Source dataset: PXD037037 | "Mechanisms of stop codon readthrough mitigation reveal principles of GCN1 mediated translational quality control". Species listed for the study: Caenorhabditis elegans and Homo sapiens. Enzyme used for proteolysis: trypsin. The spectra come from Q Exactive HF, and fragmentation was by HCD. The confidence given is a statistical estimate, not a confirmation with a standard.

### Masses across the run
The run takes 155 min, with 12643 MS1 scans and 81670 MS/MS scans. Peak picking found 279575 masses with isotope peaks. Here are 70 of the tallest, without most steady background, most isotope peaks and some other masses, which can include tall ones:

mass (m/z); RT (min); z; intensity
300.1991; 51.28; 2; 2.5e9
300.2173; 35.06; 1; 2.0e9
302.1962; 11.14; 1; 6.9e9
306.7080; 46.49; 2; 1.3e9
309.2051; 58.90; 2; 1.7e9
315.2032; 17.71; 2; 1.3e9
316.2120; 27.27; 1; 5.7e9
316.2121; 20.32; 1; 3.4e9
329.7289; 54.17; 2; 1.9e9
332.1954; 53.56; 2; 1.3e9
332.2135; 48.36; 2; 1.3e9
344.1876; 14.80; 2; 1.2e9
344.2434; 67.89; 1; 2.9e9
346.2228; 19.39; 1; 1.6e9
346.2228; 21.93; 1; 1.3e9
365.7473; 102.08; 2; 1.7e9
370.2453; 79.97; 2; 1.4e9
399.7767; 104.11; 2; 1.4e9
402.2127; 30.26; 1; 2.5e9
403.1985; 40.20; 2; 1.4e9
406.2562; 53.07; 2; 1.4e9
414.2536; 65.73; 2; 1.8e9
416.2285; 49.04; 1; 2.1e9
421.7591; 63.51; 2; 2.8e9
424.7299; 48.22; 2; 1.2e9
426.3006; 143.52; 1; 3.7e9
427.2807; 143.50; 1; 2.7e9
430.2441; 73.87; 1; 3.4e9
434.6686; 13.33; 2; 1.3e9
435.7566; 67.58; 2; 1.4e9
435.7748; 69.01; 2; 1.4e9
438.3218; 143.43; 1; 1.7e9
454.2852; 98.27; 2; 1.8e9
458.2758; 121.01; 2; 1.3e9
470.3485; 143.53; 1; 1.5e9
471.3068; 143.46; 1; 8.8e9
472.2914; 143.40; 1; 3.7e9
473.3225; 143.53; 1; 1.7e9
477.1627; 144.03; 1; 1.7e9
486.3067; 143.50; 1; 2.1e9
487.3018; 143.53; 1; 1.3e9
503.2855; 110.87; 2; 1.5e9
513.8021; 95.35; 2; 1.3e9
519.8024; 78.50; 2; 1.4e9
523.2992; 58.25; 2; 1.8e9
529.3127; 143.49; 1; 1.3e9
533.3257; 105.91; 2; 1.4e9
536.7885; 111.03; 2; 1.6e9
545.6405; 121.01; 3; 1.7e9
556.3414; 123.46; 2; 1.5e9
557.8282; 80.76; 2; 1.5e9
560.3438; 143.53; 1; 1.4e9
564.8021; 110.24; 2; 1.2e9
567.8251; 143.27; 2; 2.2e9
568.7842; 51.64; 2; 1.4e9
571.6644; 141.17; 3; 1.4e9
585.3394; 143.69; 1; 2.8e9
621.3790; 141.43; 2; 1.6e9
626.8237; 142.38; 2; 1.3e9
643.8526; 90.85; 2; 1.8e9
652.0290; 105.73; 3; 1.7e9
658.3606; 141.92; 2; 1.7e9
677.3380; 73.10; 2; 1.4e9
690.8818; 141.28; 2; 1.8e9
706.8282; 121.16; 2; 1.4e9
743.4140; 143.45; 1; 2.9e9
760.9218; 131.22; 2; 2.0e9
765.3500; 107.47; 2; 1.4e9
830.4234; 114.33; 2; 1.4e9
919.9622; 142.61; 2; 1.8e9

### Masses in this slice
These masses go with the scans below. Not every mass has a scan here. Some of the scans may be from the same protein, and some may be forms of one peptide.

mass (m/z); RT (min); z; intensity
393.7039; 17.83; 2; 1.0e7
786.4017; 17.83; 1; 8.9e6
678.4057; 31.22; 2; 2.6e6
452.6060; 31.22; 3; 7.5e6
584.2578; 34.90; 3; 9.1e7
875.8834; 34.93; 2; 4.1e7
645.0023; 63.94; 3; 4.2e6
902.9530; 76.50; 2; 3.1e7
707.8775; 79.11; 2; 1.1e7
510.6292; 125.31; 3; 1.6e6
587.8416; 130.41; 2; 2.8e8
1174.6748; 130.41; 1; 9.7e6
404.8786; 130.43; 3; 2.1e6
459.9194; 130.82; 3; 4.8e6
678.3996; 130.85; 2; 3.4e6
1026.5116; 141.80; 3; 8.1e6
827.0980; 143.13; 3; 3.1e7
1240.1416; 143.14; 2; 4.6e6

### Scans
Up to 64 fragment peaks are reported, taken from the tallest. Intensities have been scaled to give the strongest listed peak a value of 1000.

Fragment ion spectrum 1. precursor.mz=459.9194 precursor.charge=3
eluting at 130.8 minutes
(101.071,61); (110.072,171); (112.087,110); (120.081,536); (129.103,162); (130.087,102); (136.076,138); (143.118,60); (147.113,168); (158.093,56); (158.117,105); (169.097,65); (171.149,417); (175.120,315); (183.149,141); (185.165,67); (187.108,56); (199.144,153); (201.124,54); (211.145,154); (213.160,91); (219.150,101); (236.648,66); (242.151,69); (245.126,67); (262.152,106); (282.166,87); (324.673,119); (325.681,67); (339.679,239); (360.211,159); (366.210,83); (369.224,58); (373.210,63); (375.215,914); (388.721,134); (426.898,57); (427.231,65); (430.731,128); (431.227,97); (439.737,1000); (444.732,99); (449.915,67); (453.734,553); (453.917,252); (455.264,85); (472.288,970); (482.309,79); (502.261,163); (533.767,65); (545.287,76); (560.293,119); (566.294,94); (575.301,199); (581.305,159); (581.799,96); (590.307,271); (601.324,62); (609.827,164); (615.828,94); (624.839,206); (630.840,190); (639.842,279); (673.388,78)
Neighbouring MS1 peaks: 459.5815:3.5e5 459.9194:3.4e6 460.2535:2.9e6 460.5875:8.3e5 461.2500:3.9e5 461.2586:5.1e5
Best hit: VVLQLSVEPLSR with a calcium ion in place of two protons (+37.947 Da) (unlocalised), 0.90
Peak labels: y4 at 472.288; a2 at 171.149; y1 at 175.120; y11(2+) at 639.842; y10(2+) at 590.307; precursor-H2O(3+) at 453.917; y11-H2O(2+) at 630.840; y10-H2O(2+) at 581.305; b2 at 199.144; imm. R-NH3 at 112.087; y2 at 262.152; y10-NH3(2+) at 581.799; y4-NH3 at 455.264; y2-NH3 at 245.126; y4(2+) at 236.648; y11(3+) M+1 at 427.231; y9(2+) at 533.767; imm. Q at 101.071; y11(3+) at 426.898; y1-NH3 at 158.093

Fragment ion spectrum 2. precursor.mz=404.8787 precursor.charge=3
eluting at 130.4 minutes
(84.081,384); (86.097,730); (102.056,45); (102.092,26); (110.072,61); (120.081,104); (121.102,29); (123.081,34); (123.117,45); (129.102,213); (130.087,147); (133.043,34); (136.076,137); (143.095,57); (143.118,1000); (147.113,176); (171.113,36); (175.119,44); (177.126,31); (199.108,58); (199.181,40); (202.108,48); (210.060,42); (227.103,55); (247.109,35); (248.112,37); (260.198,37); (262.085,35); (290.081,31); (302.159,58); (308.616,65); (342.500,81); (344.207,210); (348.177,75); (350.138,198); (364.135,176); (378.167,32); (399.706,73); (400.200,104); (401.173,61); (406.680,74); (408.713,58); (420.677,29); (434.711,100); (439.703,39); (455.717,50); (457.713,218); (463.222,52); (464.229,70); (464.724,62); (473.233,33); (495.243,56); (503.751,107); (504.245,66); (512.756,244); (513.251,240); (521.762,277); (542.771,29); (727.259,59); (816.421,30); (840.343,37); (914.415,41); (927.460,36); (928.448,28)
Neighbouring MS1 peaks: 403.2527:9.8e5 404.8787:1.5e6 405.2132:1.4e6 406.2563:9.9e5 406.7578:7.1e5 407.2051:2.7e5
Best hit: GIPEYELLIK with a calcium ion in place of two protons (+37.947 Da); the site is not settled, 0.90
Peak labels: a2 at 143.118; imm. L/I at 86.097; imm. K-NH3 at 84.081; y8(2+) at 521.762; y8-H2O(2+) at 512.756; y8-NH3(2+) at 513.251; y1-H2O at 129.102; y1 at 147.113; y1-NH3 at 130.087; imm. Y at 136.076; y6-NH3(2+) at 400.200; y8(3+) at 348.177; y6-H2O(2+) at 399.706; y7-H2O(2+) at 464.229; y7-NH3(2+) at 464.724; b6 at 727.259; y6(2+) at 408.713; internal-PE-CO at 199.108; internal-PE at 227.103; imm. E at 102.056; y2 at 260.198; b7 at 840.343; y7-H2O at 927.460; b2 at 171.113; y7(2+) at 473.233; y6 at 816.421

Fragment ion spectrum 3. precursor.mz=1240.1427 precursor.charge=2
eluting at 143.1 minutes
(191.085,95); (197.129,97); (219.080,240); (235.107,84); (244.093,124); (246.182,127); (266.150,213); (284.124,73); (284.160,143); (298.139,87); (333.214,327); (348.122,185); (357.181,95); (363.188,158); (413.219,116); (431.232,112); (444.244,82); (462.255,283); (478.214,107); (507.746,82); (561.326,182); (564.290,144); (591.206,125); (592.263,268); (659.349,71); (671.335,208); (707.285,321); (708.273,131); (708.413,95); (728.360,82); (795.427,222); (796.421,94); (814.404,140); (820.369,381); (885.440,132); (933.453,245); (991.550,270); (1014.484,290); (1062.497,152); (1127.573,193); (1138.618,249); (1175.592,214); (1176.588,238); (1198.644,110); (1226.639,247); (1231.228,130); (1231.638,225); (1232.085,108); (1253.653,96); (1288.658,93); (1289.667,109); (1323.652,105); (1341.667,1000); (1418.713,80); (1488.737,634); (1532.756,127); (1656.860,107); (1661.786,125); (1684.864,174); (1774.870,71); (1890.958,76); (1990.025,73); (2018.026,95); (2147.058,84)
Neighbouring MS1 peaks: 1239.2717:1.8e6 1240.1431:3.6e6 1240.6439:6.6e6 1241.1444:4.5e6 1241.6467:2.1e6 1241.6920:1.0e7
Best hit: EAREQTVAELVDFPVSFVESVK, 0.98
Peak labels: b12 at 1341.667; b13 at 1488.737; y3 at 333.214; b9 at 1014.484; y4 at 462.255; y9 at 991.550; y10 at 1138.618; b11 at 1226.639; precursor-NH3(2+) at 1231.638; y7 at 795.427; internal-PVS-H2O at 266.150; b12(2+) at 671.335; b10 at 1127.573; y5 at 561.326; b15 at 1684.864; internal-PVS at 284.160; b7 at 814.404; b8 at 885.440; y2 at 246.182; internal-FPVS at 431.232; a11 at 1198.644; a15 at 1656.860; b12-H2O at 1323.652; internal-PV at 197.129; y11 at 1253.653; b18 at 2018.026; internal-SF at 235.107; b19 at 2147.058; y4-H2O at 444.244; a18 at 1990.025

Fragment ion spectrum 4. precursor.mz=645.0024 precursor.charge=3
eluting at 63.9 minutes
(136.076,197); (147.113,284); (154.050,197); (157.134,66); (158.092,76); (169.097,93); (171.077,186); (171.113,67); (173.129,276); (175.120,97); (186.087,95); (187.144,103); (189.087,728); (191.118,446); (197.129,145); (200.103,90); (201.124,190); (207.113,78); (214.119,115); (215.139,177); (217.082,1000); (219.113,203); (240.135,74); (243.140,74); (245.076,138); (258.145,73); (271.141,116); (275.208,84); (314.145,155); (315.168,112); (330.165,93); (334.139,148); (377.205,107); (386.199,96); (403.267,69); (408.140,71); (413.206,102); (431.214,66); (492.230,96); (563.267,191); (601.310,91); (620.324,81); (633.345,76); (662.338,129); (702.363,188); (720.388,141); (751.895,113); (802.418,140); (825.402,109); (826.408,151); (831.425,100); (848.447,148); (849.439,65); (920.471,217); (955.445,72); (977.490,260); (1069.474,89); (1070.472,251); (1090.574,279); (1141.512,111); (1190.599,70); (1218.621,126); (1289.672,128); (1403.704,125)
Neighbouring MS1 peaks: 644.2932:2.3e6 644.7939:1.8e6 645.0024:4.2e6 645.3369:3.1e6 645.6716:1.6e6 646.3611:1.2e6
Best hit: SEITVNAQLEQSTEQKK, 0.99
Peak labels: b2 at 217.082; a2 at 189.087; y1 at 147.113; y9 at 1090.574; internal-TV-CO at 173.129; y8 at 977.490; internal-TV at 201.124; y12(2+) at 702.363; internal-IT at 215.139; internal-NAQ at 314.145; y7 at 848.447; internal-IT-H2O at 197.129; y6 at 720.388; y14(2+) at 802.418; y11 at 1289.672; y10 at 1218.621; y12 at 1403.704; internal-VN at 214.119; y13(2+) at 751.895; internal-TVN at 315.168; b8-H2O at 825.402; internal-IT-CO at 187.144; b4-H2O at 413.206; y7-NH3 at 831.425; internal-NA at 186.087; b3 at 330.165; y10-NH3(2+) at 601.310; internal-AQ at 200.103; y2 at 275.208; internal-NA-CO at 158.092; y4-NH3(2+) at 258.145; y3 at 403.267; b4 at 431.214
Probable second peptide in the scan: FADEYVADTEK, 2+, precursor 644.29. Ions: b2 at 219.113; b3 at 334.139; y3 at 377.205; y4 at 492.230; y5 at 563.267; y6 at 662.338; y9 at 1069.474

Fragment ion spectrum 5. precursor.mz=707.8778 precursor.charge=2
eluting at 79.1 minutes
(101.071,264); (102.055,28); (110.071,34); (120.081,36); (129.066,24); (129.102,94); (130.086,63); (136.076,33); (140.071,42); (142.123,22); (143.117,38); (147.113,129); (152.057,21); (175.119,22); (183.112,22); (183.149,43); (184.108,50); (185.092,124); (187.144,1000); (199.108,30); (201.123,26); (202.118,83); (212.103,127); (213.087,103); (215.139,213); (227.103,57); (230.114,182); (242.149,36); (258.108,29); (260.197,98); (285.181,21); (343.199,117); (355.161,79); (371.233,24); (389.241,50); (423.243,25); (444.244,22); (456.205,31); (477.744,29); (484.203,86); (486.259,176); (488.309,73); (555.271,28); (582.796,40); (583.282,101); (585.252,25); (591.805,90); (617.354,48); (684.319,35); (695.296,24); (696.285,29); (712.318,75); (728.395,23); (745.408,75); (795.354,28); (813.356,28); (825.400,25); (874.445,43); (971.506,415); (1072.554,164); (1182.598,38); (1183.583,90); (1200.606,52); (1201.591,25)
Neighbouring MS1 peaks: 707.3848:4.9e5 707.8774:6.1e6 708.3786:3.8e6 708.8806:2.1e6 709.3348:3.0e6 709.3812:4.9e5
Best hit: TIQTPEQEVELK, 0.99
Peak labels: a2 at 187.144; y8 at 971.506; imm. Q at 101.071; b2 at 215.139; internal-QT at 230.114; y8(2+) at 486.259; y9 at 1072.554; y1 at 147.113; internal-QT-H2O at 212.103; b3 at 343.199; y2 at 260.197; y1-H2O at 129.102; y10-NH3 at 1183.583; y10-H2O(2+) at 591.805; internal-PEQE at 484.203; internal-QT-CO at 202.118; internal-PEQ at 355.161; internal-PEQEVE at 712.318; y6 at 745.408; y4 at 488.309; y1-NH3 at 130.086; internal-PE at 227.103; y10 at 1200.606; y3 at 389.241; y5 at 617.354; y7 at 874.445; y10-H2O at 1182.598; internal-IQ at 242.149; internal-TP at 199.108; y8-NH3(2+) at 477.744; internal-EQ at 258.108; imm. E at 102.055; y3-H2O at 371.233; y6-NH3 at 728.395; b4 at 444.244

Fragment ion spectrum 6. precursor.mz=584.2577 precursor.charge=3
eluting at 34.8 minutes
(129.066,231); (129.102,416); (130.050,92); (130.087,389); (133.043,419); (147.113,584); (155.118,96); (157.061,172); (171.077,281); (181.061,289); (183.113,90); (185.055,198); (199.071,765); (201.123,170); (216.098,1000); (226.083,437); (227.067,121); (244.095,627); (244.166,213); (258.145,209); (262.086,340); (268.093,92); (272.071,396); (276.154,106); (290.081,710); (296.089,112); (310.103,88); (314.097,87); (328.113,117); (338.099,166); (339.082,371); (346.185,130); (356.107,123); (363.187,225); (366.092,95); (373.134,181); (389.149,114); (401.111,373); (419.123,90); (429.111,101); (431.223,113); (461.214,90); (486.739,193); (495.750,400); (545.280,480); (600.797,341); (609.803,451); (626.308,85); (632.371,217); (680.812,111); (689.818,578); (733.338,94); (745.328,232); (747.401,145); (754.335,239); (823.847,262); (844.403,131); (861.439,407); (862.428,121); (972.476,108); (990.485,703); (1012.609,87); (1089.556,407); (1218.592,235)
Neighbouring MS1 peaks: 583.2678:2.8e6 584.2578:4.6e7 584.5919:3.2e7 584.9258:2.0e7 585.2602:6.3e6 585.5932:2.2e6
Best hit: NEEC[+57.0215]EVENDRISEK, 0.99
Peak labels: a2 at 216.098; internal-EC[+57.0215] at 290.081; y8 at 990.485; b2 at 244.095; y1 at 147.113; y11(2+) at 689.818; y9(2+) at 545.280; y10(2+) at 609.803; b2-H2O at 226.083; imm. C(cam) at 133.043; y1-H2O at 129.102; y7 at 861.439; y9 at 1089.556; y8(2+) at 495.750; internal-EC[+57.0215]-H2O at 272.071; y1-NH3 at 130.087; internal-EEC[+57.0215]-H2O at 401.111; y10-H2O(2+) at 600.797; internal-EC[+57.0215]-CO at 262.086; y12(2+) at 754.335; y10 at 1218.592; y12-H2O(2+) at 745.328; y3 at 363.187; y5 at 632.371; y2-H2O at 258.145; y8-H2O(2+) at 486.739; b3 at 373.134; internal-IS at 201.123; y6 at 747.401; y7-NH3 at 844.403; b3-NH3 at 356.107; b2-NH3 at 227.067; internal-C[+57.0215]EV at 389.149; y7(2+) at 431.223; y11-H2O(2+) at 680.812; y8-H2O at 972.476; y2 at 276.154; internal-EEC[+57.0215] at 419.123; internal-IS-H2O at 183.113

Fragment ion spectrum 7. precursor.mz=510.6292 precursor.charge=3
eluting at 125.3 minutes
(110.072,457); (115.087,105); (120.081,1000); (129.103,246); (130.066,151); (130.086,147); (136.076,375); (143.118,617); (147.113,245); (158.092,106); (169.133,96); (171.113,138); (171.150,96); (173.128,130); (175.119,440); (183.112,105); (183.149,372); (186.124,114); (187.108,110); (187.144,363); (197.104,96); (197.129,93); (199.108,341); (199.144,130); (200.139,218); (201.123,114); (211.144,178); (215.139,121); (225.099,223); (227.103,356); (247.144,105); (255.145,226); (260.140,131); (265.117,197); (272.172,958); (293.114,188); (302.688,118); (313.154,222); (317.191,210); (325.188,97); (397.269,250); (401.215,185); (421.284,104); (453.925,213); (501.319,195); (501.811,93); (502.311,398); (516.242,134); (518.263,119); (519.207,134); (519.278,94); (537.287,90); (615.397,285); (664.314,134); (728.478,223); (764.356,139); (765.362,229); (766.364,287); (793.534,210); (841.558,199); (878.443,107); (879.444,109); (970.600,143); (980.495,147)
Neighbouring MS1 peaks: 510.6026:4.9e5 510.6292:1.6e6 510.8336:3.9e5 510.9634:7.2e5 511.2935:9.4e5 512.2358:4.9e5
Best hit: GIPEYELLIK[+57.0215]AAR, 0.90
Peak labels: a2 at 143.118; y1 at 175.119; y4 at 502.311; imm. Y at 136.076; y5 at 615.397; y6 at 728.478; y11(3+) at 453.925; y3 at 317.191; y7 at 841.558; y8 at 970.600; b2 at 171.113; internal-PEYE at 519.207; y1-NH3 at 158.092; y7(2+) at 421.284; internal-YELL at 519.278

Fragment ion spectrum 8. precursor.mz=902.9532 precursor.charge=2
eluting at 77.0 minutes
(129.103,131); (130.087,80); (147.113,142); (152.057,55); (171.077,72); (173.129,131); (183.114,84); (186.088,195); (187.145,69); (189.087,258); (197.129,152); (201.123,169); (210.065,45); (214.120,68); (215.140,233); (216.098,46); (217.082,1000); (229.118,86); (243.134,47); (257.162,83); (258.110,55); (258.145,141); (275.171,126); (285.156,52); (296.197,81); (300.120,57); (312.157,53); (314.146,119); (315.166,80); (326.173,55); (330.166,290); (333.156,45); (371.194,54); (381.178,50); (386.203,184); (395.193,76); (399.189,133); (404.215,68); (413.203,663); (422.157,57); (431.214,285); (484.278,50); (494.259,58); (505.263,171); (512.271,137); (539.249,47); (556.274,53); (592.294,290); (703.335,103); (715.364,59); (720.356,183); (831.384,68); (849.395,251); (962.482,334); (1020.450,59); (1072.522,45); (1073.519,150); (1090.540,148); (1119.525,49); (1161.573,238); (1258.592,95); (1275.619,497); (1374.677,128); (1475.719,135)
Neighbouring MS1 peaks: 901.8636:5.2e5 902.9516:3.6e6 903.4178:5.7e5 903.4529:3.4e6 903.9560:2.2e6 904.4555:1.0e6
Compared with scan 4, the neutral mass is about 128.09 Da lighter. Recurring here: that scan's b2, b3, b4 and y1. Shifted by that mass: that scan's y3 to 275.171 (y2 here), y6 to 592.294 (y5 here), y7 to 720.356 (y6 here), y8 to 849.395 (y7 here), y9 to 962.482 (y8 here).
Best hit: SEITVNAQLEQSTEQK, 0.99
Peak labels: b2 at 217.082; b4-H2O at 413.203; y11 at 1275.619; y8 at 962.482; b3 at 330.166; y5 at 592.294; b4 at 431.214; a2 at 189.087; y7 at 849.395; y10 at 1161.573; internal-IT at 215.140; internal-NA at 186.088; y3-H2O at 386.203; y6 at 720.356; y4 at 505.263; internal-TV at 201.123; internal-IT-H2O at 197.129; y9-NH3 at 1073.519; y9 at 1090.540; y1 at 147.113; y2-NH3 at 258.145; b5-H2O at 512.271; y1-H2O at 129.103; internal-TV-CO at 173.129; y12 at 1374.677; y2 at 275.171; internal-NAQ at 314.146; y11-NH3 at 1258.592; internal-TV-H2O at 183.114; y2-H2O at 257.162; y1-NH3 at 130.087; internal-TVN at 315.166; internal-IT-CO at 187.145; internal-VN at 214.120; y7-H2O at 831.384; y3 at 404.215; b7 at 715.364; internal-EQ at 258.110; internal-QLE at 371.194; b3-H2O at 312.157; internal-VNA at 285.156; internal-EI at 243.134; internal-QS at 216.098; y9-H2O at 1072.522

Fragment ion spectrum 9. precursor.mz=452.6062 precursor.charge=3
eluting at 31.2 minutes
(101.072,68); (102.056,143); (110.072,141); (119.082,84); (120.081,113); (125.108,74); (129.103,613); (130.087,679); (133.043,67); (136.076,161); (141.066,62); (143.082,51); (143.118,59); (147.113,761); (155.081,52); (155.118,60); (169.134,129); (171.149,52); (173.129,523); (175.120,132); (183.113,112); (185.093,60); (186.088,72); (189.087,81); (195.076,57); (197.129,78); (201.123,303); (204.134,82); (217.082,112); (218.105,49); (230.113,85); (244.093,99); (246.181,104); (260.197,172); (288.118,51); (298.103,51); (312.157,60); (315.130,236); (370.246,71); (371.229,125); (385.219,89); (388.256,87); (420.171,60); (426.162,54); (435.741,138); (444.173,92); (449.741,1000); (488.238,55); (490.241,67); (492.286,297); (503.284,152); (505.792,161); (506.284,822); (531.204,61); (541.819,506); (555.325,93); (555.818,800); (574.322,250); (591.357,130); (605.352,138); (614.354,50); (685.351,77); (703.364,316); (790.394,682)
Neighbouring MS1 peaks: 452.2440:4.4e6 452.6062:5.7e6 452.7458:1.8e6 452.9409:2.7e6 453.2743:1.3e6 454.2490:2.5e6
Best hit: VVRREEEIVVK, 0.98
Peak labels: b7(2+) at 449.741; b8(2+) at 506.284; b9(2+) at 555.818; y1 at 147.113; y1-NH3 at 130.087; y1-H2O at 129.103; y3(2+) at 173.129; imm. E at 102.056; b10(2+) at 605.352; y2 at 246.181; b6(2+) at 385.219; a2 at 171.149

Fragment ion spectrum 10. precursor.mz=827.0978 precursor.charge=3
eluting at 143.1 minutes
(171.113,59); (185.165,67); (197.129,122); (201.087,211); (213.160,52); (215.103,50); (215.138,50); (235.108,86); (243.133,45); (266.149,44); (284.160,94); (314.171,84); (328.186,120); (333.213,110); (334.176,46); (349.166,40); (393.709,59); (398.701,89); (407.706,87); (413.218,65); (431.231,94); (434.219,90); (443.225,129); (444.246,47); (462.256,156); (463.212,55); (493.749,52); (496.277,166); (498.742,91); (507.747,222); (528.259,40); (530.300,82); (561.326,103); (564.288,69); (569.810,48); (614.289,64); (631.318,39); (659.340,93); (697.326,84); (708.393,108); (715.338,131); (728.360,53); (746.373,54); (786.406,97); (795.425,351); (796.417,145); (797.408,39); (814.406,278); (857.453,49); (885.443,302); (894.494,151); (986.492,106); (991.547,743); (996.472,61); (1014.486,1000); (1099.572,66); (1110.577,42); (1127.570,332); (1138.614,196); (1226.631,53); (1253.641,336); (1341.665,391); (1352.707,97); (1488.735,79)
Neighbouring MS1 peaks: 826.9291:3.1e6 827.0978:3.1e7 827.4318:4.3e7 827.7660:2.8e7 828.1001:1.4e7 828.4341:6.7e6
The same neutral mass as scan 3, at another charge and at about the same time. Shared peaks include that scan's b13, y3, y4, y5, y7, y9, y10 and y11.
Best hit: EAREQTVAELVDFPVSFVESVK, 0.99
Peak labels: b9 at 1014.486; y9 at 991.547; b12 at 1341.665; y7 at 795.425; y11 at 1253.641; b10 at 1127.570; b8 at 885.443; b7 at 814.406; b9(2+) at 507.747; b2 at 201.087; y10 at 1138.614; y9(2+) at 496.277; y4 at 462.256; y8 at 894.494; b6 at 715.338; b8(2+) at 443.225; internal-PV at 197.129; internal-LVD at 328.186; y3 at 333.213; y6 at 708.393; a9 at 986.492; y5 at 561.326; a7 at 786.406; y12 at 1352.707; internal-PVS at 284.160; internal-FPVS at 431.231; internal-PVSFVE at 659.340; b9-H2O(2+) at 498.742; b8-H2O(2+) at 434.219; b7-H2O(2+) at 398.701; b7(2+) at 407.706; b4-NH3(2+) at 235.108; internal-AEL at 314.171; b6-H2O at 697.326; internal-PVSFV at 530.300; b13 at 1488.735; b10(2+) at 564.288; internal-LV-CO at 185.165; a10 at 1099.572; b5 at 614.289; b9-H2O at 996.472; internal-VA at 171.113; b11 at 1226.631; internal-LV at 213.160; internal-EL-CO at 215.138; internal-VD at 215.103; a8 at 857.453; y10(2+) at 569.810; y4-H2O at 444.246; internal-VSF at 334.176; internal-EL at 243.133; internal-PVS-H2O at 266.149; b6-H2O(2+) at 349.166

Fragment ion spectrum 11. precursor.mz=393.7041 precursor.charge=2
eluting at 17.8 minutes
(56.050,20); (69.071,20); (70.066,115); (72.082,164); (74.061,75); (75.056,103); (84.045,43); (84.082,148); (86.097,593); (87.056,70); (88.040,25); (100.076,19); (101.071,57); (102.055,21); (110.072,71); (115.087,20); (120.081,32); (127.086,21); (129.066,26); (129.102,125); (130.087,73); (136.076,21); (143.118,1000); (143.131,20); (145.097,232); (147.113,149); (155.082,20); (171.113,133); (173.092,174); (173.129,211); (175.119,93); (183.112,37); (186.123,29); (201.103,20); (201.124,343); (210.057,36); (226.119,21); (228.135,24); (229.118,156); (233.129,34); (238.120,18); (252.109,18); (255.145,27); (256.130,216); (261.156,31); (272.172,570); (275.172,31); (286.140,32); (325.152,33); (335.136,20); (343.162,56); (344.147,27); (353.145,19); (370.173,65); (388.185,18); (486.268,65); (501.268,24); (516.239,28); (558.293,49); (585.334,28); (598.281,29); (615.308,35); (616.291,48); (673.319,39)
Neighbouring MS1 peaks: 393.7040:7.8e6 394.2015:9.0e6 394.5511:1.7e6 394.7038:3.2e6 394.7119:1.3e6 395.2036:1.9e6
Best hit: VEGEPQK, 0.85 / something unlisted, 0.15
Peak labels: a2 at 201.124; imm. V at 72.082; b2 at 229.118; y1 at 147.113; imm. K-NH3 at 84.082; y1-H2O at 129.102; imm. P at 70.066; y1-NH3 at 130.087; imm. Q at 101.071; y5 at 558.293; imm. E-H2O at 84.045; b3 at 286.140; y2 at 275.172; y4 at 501.268; imm. E at 102.055

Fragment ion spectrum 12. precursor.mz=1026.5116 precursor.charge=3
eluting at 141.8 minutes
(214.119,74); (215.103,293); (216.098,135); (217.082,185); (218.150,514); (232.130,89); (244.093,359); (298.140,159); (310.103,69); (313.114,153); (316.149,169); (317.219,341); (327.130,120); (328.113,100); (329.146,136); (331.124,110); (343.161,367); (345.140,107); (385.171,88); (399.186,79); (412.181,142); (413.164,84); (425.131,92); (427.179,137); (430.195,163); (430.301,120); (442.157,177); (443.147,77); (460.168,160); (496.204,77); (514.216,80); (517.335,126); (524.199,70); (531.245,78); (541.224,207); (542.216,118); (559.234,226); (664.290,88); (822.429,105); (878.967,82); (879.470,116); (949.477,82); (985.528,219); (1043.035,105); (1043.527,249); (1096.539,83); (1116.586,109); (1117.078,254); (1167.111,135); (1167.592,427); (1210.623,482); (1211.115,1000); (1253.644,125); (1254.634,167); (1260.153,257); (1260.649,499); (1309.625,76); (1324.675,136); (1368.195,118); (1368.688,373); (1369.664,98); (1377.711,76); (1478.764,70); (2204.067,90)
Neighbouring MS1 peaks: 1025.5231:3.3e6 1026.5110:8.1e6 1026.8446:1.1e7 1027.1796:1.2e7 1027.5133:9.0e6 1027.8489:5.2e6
Best hit: unknown

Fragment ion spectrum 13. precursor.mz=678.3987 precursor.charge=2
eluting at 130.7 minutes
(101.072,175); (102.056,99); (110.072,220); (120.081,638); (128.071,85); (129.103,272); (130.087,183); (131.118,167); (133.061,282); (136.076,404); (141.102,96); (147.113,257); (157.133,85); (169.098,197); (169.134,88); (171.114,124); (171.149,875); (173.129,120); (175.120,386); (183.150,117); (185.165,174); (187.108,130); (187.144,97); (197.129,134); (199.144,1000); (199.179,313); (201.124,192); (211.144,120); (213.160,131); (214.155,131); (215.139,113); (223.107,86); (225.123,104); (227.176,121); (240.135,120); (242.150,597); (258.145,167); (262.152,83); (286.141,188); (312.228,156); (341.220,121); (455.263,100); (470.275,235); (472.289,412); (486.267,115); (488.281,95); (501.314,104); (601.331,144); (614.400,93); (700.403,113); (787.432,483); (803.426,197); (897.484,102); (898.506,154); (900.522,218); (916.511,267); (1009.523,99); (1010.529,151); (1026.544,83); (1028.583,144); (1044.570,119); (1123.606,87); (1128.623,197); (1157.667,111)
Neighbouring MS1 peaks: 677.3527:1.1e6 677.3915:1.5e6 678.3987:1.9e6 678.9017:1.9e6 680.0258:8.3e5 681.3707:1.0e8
Best hit: no reliable match

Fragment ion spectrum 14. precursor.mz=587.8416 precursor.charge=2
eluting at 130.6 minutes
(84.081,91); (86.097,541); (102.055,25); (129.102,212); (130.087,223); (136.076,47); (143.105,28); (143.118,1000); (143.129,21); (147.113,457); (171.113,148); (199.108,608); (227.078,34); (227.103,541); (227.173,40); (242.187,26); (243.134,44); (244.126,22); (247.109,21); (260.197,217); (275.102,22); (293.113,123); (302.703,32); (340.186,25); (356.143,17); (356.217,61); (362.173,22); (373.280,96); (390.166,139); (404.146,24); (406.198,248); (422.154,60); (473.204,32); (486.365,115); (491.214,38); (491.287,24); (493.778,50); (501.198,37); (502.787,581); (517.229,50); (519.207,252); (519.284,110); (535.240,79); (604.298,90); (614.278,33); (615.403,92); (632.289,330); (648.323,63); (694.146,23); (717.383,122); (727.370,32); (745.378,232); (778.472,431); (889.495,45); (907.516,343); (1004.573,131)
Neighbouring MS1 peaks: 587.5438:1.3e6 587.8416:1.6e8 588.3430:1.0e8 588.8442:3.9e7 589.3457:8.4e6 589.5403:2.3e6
Relative to scan 2, the neutral mass is about 37.95 Da lighter. Shared peaks include that scan's b2, y1 and y2. Shifted by that mass, divided by the ion's charge: scan 2's y6 to 778.472, y8(2+) to 502.787.
Best hit: GIPEYELLIK, 0.99
Peak labels: a2 at 143.118; internal-PE-CO at 199.108; y8(2+) at 502.787; imm. L/I at 86.097; internal-PE at 227.103; y1 at 147.113; y6 at 778.472; y7 at 907.516; internal-PEYEL at 632.289; internal-PEYE at 519.207; internal-YEL at 406.198; internal-PEYELL at 745.378; y1-NH3 at 130.087; y2 at 260.197; y1-H2O at 129.102; b2 at 171.113; internal-PEY at 390.166; y8 at 1004.573; internal-EY at 293.113; y4 at 486.365; internal-YELL at 519.284; y3 at 373.280; y5 at 615.403; imm. K-NH3 at 84.081; internal-EYEL at 535.240; internal-ELL at 356.217; internal-EYE at 422.154; y8-H2O(2+) at 493.778; imm. Y at 136.076; y7-H2O at 889.495; internal-EL at 243.134; internal-LL at 227.173; y2-H2O at 242.187; imm. E at 102.055; internal-IPE at 340.186; internal-EYE-H2O at 404.146; internal-EY-H2O at 275.102

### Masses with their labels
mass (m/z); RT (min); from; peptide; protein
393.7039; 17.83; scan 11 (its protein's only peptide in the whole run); VEGEPQK; SHANK1 (rests on one peptide)
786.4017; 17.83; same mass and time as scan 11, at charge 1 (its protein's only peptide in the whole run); VEGEPQK; SHANK1 (rests on one peptide)
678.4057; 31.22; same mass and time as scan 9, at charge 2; VVRREEEIVVK; vit-5 (or a close relative)
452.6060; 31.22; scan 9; VVRREEEIVVK; vit-5 (or a close relative)
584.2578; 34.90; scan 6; NEEC[+57.0215]EVENDRISEK; vit-5 (or a close relative)
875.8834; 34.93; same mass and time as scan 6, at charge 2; NEEC[+57.0215]EVENDRISEK; vit-5 (or a close relative)
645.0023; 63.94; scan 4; SEITVNAQLEQSTEQKK; vit-5
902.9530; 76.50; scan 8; SEITVNAQLEQSTEQK; vit-5
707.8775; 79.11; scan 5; TIQTPEQEVELK; vit-5 (or a close relative)
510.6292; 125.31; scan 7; GIPEYELLIK[+57.0215]AAR; vit-5 (or a close relative)
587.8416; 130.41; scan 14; GIPEYELLIK; vit-5 (or a close relative)
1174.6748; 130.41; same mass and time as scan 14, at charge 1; GIPEYELLIK; vit-5 (or a close relative)
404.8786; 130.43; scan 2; GIPEYELLIK + a calcium ion in place of two protons (+37.947 Da) (site open); vit-5 (or a close relative)
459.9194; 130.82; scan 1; VVLQLSVEPLSR, carrying a calcium ion in place of two protons (+37.947 Da) at an undetermined site; vit-5 (or a close relative)
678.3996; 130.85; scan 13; not assigned; -
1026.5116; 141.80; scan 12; not assigned; -
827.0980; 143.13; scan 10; EAREQTVAELVDFPVSFVESVK; vit-5
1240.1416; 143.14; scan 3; EAREQTVAELVDFPVSFVESVK; vit-5

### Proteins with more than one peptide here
- Scans 1, 2, 3, 4, 5, 6, 7, 8, 9, 10 and 14: 9 peptides of Vitellogenin-5 (vit-5, P06125). These scans cover residues 1165-1181, 1192-1204, 1251-1262, 1268-1279, 1362-1372, 1471-1484 and 1574-1595 of its 1603 residues. 6 of the peptides could also come from a close relative.